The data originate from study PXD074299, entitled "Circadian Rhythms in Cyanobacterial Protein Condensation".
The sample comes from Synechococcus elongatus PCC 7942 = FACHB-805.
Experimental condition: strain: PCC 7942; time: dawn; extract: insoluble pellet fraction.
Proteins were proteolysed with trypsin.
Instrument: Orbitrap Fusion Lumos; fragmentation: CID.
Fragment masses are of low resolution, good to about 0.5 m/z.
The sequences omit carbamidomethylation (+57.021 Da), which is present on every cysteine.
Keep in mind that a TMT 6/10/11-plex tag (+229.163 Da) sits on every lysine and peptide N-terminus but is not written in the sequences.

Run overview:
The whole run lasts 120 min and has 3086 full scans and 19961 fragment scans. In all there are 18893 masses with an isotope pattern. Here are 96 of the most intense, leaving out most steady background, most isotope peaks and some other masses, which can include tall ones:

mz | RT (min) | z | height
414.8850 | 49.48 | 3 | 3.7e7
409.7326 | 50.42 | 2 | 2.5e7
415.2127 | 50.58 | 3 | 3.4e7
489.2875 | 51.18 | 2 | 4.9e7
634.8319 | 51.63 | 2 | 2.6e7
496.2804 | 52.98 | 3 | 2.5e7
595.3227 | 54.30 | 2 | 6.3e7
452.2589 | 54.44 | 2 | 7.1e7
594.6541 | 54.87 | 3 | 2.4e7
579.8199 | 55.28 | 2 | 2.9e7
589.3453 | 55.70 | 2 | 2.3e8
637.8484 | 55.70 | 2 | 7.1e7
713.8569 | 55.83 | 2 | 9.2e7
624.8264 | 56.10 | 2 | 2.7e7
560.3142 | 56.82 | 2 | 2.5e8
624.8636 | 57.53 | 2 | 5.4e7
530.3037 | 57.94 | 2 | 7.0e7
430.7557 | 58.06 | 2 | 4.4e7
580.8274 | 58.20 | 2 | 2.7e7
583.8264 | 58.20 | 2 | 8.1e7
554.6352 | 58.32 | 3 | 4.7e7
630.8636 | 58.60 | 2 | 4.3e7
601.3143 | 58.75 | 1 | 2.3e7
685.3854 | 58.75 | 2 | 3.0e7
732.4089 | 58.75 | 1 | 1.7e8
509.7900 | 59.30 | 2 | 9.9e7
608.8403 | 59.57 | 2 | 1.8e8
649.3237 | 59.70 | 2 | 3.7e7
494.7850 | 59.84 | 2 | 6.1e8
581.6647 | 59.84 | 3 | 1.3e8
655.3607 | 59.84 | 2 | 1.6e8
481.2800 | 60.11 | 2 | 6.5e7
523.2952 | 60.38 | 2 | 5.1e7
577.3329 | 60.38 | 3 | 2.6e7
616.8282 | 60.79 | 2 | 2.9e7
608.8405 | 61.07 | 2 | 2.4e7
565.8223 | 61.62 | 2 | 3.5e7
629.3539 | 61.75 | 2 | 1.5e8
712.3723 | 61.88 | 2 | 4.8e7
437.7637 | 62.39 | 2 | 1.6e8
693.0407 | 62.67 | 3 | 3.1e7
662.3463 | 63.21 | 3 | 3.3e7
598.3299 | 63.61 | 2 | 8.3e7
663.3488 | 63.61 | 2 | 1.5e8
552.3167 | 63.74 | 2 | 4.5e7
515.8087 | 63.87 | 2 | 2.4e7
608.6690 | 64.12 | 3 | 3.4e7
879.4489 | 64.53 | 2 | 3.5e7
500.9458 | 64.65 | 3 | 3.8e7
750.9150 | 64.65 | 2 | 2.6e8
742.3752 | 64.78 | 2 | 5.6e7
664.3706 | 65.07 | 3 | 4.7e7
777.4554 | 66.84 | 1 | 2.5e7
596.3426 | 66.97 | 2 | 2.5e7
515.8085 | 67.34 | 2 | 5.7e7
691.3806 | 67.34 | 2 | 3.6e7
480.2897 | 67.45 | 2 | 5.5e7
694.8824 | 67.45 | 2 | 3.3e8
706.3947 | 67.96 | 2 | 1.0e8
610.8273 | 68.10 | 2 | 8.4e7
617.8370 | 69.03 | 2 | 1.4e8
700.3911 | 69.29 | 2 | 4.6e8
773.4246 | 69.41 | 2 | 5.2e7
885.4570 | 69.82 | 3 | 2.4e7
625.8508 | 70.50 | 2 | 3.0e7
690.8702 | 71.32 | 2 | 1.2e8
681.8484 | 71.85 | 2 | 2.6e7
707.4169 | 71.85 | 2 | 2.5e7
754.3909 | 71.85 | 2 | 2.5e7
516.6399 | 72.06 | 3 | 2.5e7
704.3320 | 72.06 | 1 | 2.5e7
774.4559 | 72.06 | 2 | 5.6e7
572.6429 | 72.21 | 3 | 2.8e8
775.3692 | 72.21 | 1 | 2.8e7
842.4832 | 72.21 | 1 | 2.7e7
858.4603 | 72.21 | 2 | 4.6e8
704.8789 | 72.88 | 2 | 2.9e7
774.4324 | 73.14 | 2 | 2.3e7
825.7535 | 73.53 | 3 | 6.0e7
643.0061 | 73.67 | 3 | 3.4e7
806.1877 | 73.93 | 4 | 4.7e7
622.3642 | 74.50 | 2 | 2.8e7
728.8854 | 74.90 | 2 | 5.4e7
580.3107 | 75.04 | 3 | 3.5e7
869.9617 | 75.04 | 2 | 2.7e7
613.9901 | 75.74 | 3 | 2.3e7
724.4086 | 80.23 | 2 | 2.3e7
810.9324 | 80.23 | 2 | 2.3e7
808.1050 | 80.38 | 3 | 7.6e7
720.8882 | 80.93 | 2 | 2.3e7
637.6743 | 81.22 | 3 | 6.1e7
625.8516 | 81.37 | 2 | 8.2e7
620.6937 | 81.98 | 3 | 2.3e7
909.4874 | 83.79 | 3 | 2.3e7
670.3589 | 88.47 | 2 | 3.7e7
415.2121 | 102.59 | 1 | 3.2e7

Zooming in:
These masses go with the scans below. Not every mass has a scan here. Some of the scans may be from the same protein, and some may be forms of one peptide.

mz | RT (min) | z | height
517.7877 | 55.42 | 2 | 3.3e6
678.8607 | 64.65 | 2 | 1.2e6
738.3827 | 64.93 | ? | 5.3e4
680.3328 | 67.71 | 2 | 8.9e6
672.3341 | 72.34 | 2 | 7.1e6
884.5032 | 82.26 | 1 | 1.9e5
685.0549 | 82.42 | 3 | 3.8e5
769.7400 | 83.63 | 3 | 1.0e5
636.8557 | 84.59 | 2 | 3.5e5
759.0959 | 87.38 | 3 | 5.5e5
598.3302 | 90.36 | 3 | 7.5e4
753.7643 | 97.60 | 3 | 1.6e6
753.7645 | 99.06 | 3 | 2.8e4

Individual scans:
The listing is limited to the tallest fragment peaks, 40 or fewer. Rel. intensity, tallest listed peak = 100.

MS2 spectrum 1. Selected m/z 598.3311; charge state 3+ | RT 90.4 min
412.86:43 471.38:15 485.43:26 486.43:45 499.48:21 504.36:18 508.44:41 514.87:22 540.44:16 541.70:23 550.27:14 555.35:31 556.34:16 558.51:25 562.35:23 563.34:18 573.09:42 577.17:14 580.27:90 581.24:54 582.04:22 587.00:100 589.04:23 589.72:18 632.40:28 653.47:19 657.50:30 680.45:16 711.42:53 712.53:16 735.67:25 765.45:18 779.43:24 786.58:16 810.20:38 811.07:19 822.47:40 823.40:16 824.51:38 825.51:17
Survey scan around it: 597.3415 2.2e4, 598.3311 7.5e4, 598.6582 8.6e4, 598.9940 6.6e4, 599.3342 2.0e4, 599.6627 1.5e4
Assignments: y4 550.27, y6 765.45, y7 822.47, y8^2+ 485.43, y9^2+ 541.70, b3 555.35, b5 711.42, b6 824.51, b7^2+ 486.43, b8^2+ 514.87, b9^2+ 558.51, b13^2+ 810.20, b5 isotope 712.53, y7 isotope 823.40, b6 isotope 825.51
Rank 1: IDPGVLFGSQDFIR (0.90)
Protein: Uroporphyrinogen decarboxylase (hemE, P16891)

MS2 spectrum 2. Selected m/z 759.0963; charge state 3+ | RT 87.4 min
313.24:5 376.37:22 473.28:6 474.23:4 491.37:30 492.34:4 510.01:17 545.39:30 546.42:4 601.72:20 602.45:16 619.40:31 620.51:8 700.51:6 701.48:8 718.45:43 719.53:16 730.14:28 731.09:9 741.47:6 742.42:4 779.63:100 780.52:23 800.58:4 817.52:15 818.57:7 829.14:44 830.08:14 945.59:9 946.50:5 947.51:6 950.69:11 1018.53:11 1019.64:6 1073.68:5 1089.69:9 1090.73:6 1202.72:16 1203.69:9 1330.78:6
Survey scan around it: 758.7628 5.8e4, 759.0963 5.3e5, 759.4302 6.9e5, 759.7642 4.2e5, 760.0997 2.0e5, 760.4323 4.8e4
Assignments: y1 376.37, y2 491.37, y3 619.40, y4 718.45, y5 817.52, y6 945.59, y7 1073.68, b7 947.51, b8 1018.53, b8^2+ 510.01, b9 1089.69, b9^2+ 545.39, b10 1202.72, b10^2+ 601.72, b11 1330.78, b12^2+ 730.14, b13^2+ 779.63, b14^2+ 829.14, b16^2+ 950.69, y4-18 700.51, y5-17 800.58, y4-17 or b5-18 701.48, y2 isotope 492.34, y3 isotope 620.51, y5 isotope 818.57, y6 isotope 946.50, b8 isotope 1019.64, b9 isotope 1090.73, b10 isotope 1203.69
Rank 1: TGM(ox)LADLAALQQVVQDK (0.99)
Protein: 6-carboxy-5,6,7,8-tetrahydropterin synthase (SEF0045, Q8KPQ0)

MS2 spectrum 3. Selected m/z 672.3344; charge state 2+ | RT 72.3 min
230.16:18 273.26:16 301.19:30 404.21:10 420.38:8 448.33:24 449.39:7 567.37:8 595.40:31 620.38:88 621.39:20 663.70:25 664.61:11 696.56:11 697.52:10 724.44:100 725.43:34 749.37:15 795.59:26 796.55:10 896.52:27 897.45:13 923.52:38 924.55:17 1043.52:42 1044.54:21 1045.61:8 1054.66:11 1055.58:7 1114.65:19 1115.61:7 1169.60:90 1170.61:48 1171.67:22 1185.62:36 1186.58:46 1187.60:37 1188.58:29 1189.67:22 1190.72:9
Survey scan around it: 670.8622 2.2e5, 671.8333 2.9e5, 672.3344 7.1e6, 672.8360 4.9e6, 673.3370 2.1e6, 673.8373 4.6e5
Assignments: y5 620.38, y6 749.37, y7 896.52, y8 1043.52, b1 301.19, b2 448.33, b3 595.40, b4 724.44, b5 795.59, b6 923.52, b7 1054.66, b8 1169.60, y3-17 404.21, a1 273.26, a2 420.38, a3 567.37, precursor-18^2+ 663.70, b2 isotope 449.39, y5 isotope 621.39, b4 isotope 725.43, b5 isotope 796.55, y7 isotope 897.45, b6 isotope 924.55, y8 isotope 1044.54, b7 isotope 1055.58, b8 isotope 1170.61
Rank 1: AFFEAQMDR (0.99)
Protein: CO2 hydration protein (chpY, Q8VPV7)

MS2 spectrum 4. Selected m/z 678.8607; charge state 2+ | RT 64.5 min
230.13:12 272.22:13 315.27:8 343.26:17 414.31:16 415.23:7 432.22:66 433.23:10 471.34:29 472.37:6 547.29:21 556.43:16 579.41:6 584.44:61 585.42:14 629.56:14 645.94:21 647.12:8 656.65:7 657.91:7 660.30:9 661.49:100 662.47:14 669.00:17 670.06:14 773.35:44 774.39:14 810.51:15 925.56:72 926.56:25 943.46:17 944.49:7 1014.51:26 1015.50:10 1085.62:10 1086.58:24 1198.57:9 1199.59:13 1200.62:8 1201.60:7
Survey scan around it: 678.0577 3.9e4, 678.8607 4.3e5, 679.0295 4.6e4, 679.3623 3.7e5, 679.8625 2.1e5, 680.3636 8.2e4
Assignments: y2 272.22, y3 432.22, y4 547.29, y6 773.35, y8 943.46, y9 1014.51, b1 343.26, b2 414.31, b3 471.34, b4 584.44, b6 810.51, b7 925.56, b8 1085.62, a1 315.27, a4 556.43, y3 isotope 433.23, b4 isotope 585.42, y6 isotope 774.39, b7 isotope 926.56, y8 isotope 944.49, y9 isotope 1015.50
Rank 1: LAGIPEDCPR (0.99)
Protein: DUF3038 domain-containing protein (Synpcc7942_2455, Q31KD4)

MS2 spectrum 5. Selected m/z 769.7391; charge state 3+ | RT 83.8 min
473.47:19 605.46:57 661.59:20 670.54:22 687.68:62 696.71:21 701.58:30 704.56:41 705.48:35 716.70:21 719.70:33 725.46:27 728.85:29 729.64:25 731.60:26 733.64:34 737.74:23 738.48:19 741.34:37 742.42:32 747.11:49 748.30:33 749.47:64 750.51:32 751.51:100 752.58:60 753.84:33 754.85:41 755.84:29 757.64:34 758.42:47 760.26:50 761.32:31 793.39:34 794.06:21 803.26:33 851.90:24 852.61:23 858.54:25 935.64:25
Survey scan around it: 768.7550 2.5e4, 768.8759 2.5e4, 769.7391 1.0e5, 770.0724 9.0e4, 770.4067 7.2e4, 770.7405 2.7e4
Assignments: y4 704.56, b4 731.60, b6 935.64, b9^2+ 687.68, b10^2+ 737.74, b12^2+ 851.90, b10-18^2+ 728.85, y3 or y8^2+ 605.46
Rank 1: IPYQFGYQFTEVDNK (0.90)
Protein: Uncharacterized protein (Synpcc7942_0757, Q31Q80)

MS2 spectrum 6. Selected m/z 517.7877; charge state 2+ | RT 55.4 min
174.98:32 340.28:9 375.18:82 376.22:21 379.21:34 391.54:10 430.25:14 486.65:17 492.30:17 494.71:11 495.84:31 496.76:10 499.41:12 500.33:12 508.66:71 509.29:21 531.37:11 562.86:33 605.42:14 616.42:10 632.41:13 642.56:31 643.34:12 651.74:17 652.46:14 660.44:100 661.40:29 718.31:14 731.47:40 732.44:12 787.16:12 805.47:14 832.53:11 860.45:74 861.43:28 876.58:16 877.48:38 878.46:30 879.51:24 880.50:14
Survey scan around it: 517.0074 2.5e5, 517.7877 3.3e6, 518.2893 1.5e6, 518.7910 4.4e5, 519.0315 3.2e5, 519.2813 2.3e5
Assignments: y1 174.98, y3 375.18, y5 605.42, y6 718.31, b2 430.25, b3 531.37, b4 660.44, b5 731.47, b6 860.45, a4 632.41, precursor-18^2+ 508.66, y3 isotope 376.22, b4 isotope 661.40, b5 isotope 732.44, b6 isotope 861.43
Rank 1: SLTEAER (0.99)
Protein: Heat shock protein DnaJ-like (Synpcc7942_1789, Q31MA0)

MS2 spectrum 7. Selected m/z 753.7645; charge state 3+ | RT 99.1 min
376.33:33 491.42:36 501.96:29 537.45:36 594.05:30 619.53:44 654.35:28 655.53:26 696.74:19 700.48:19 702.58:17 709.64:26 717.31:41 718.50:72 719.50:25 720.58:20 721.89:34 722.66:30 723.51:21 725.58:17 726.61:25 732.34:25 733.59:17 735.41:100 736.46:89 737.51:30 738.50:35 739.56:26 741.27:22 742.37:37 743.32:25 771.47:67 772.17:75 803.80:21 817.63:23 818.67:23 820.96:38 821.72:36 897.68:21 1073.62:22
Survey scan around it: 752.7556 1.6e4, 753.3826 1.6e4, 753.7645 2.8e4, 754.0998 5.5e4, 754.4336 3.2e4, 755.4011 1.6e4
Against scan 2, the neutral mass is about 16.00 Da lighter. The peaks in common include scan 2's y1, y2, y3, y4 and y5. Shifted by that mass, divided by the ion's charge: scan 2's b8^2+ to 501.96, b9^2+ to 537.45, b13^2+ to 771.47, b14^2+ to 820.96.
Assignments: y1 376.33, y2 491.42, y3 619.53, y4 718.50, y5 817.63, b6 818.67, b8^2+ 501.96, b9^2+ 537.45, b13^2+ 771.47, b14^2+ 820.96, y4-18 700.48, y8^2+ or b10^2+ 594.05, b12^2+ or y11^2+ 721.89, y7 or b9 1073.62, y4 isotope 719.50
Rank 1: TGMLADLAALQQVVQDK (0.99)
Protein: 6-carboxy-5,6,7,8-tetrahydropterin synthase (SEF0045, Q8KPQ0)

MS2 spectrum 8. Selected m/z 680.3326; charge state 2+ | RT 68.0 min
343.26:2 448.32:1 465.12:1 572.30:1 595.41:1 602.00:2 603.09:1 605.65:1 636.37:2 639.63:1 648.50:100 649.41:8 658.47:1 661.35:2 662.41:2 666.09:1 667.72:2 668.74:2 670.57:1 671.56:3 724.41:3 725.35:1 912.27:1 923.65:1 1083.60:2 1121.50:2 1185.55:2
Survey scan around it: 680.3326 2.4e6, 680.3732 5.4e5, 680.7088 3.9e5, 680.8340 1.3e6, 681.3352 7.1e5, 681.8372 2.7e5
Assignments: b4 724.41, b8 1185.55, precursor-18^2+ 671.56, b4 isotope 725.35
Rank 1: AFFEAQM(ox)DR (0.90)
Protein: CO2 hydration protein (chpY, Q8VPV7)

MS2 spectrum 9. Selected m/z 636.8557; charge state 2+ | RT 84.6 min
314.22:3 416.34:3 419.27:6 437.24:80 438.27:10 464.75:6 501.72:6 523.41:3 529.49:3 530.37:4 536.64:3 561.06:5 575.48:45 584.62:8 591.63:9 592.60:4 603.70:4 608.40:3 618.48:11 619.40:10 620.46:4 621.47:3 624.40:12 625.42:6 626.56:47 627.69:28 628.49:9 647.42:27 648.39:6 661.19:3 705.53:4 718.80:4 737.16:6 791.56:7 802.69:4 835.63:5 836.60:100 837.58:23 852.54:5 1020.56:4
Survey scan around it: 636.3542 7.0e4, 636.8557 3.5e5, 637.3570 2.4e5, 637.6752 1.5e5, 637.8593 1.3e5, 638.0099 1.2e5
Assignments: y4 437.24, y6 647.42, b4 626.56, b6 836.60, b8 1020.56, y4-18 419.27, b4-18 608.40, b5-18 705.53, y4 isotope 438.27, y6 isotope 648.39, b6 isotope 837.58
Rank 1: DLPAPLPSFS (0.90)
Protein: Putative ATP-dependent Clp protease proteolytic subunit-like (clpR, Q9L4P4)

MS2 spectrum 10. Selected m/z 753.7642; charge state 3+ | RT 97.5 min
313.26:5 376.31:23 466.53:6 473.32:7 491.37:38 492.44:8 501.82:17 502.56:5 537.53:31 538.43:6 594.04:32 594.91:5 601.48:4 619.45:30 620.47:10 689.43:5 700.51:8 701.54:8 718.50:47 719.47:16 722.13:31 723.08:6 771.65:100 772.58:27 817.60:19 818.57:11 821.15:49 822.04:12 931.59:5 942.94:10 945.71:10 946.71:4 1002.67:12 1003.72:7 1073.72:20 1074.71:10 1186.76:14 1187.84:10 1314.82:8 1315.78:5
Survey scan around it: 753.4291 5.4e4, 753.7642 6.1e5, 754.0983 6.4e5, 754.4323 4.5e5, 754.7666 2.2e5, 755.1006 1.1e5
Same precursor as scan 7, but 2 min earlier. The peaks in common include that scan's b9^2+, b13^2+, b14^2+, y1, y2, y3, y4 and y5.
Assignments: y1 376.31, y2 491.37, y3 619.45, y4 718.50, y5 817.60, y6 945.71, b7 931.59, b7^2+ 466.53, b8 1002.67, b8^2+ 501.82, b9^2+ 537.53, b11 1314.82, b12^2+ 722.13, b13^2+ 771.65, b14^2+ 821.15, b16^2+ 942.94, y3-18 601.48, y4-18 700.51, y8^2+ or b10^2+ 594.04, y7 or b9 1073.72, y8 or b10 1186.76, y2 isotope 492.44, y3 isotope 620.47, y4 isotope 719.47, y6 isotope 946.71, b8 isotope 1003.72, b11 isotope 1315.78
Rank 1: TGMLADLAALQQVVQDK (0.99)
Protein: 6-carboxy-5,6,7,8-tetrahydropterin synthase (SEF0045, Q8KPQ0)

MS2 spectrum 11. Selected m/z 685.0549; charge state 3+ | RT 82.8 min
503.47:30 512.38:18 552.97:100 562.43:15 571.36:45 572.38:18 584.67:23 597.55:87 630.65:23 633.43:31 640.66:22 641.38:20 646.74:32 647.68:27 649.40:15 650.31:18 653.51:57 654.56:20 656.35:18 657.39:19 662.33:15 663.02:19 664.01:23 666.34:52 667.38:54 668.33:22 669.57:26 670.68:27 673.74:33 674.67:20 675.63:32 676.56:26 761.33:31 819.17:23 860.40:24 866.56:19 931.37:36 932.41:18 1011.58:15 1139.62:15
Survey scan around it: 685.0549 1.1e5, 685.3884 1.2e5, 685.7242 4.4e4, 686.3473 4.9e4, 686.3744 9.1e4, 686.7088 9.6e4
Assignments: y5 633.43, y6 761.33, y7 860.40, y8 931.37, b8^2+ 512.38, b10^2+ 597.55, b11^2+ 646.74, b14^2+ 819.17, b8-18^2+ 503.47, b9-18^2+ 552.97, b15-18^2+ 866.56, y8 isotope 932.41
Rank 1: PLGTPNLTVAVQDTIER (0.90)
Protein: Photosystem I assembly BtpA (Synpcc7942_2513, Q31K76)

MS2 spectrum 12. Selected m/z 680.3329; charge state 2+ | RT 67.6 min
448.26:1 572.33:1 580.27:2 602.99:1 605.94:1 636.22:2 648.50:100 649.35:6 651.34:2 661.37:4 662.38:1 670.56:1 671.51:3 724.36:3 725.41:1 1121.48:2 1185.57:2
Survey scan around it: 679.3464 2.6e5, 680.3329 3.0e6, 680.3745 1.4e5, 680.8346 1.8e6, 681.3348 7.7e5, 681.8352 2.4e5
Assignments: b4 724.36, b8 1185.57, precursor-18^2+ 671.51, b4 isotope 725.41
Rank 1: AFFEAQM(ox)DR (0.90)
Protein: CO2 hydration protein (chpY, Q8VPV7)

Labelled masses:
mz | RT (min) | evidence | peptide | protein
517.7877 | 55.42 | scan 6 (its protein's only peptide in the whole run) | SLTEAER | Heat shock protein DnaJ-like (Q31MA0) (rests on one peptide)
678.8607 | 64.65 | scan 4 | LAGIPEDCPR | DUF3038 domain-containing protein (Q31KD4)
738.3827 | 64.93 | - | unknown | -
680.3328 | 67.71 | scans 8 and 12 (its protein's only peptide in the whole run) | AFFEAQM(ox)DR | chpY (rests on one peptide)
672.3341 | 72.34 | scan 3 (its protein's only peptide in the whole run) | AFFEAQMDR | chpY (rests on one peptide)
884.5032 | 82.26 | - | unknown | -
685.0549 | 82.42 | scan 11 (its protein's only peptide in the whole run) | PLGTPNLTVAVQDTIER | Photosystem I assembly BtpA (Q31K76) (rests on one peptide)
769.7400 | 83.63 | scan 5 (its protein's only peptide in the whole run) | IPYQFGYQFTEVDNK | Uncharacterized protein (Q31Q80) (rests on one peptide)
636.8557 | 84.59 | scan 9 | DLPAPLPSFS | clpR
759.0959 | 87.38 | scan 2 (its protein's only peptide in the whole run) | TGM(ox)LADLAALQQVVQDK | 6-carboxy-5,6,7,8-tetrahydropterin synthase (Q8KPQ0) (rests on one peptide)
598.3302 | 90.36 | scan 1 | IDPGVLFGSQDFIR | hemE
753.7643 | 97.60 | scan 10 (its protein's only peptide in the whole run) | TGMLADLAALQQVVQDK | 6-carboxy-5,6,7,8-tetrahydropterin synthase (Q8KPQ0) (rests on one peptide)
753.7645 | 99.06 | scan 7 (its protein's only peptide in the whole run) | TGMLADLAALQQVVQDK | 6-carboxy-5,6,7,8-tetrahydropterin synthase (Q8KPQ0) (rests on one peptide)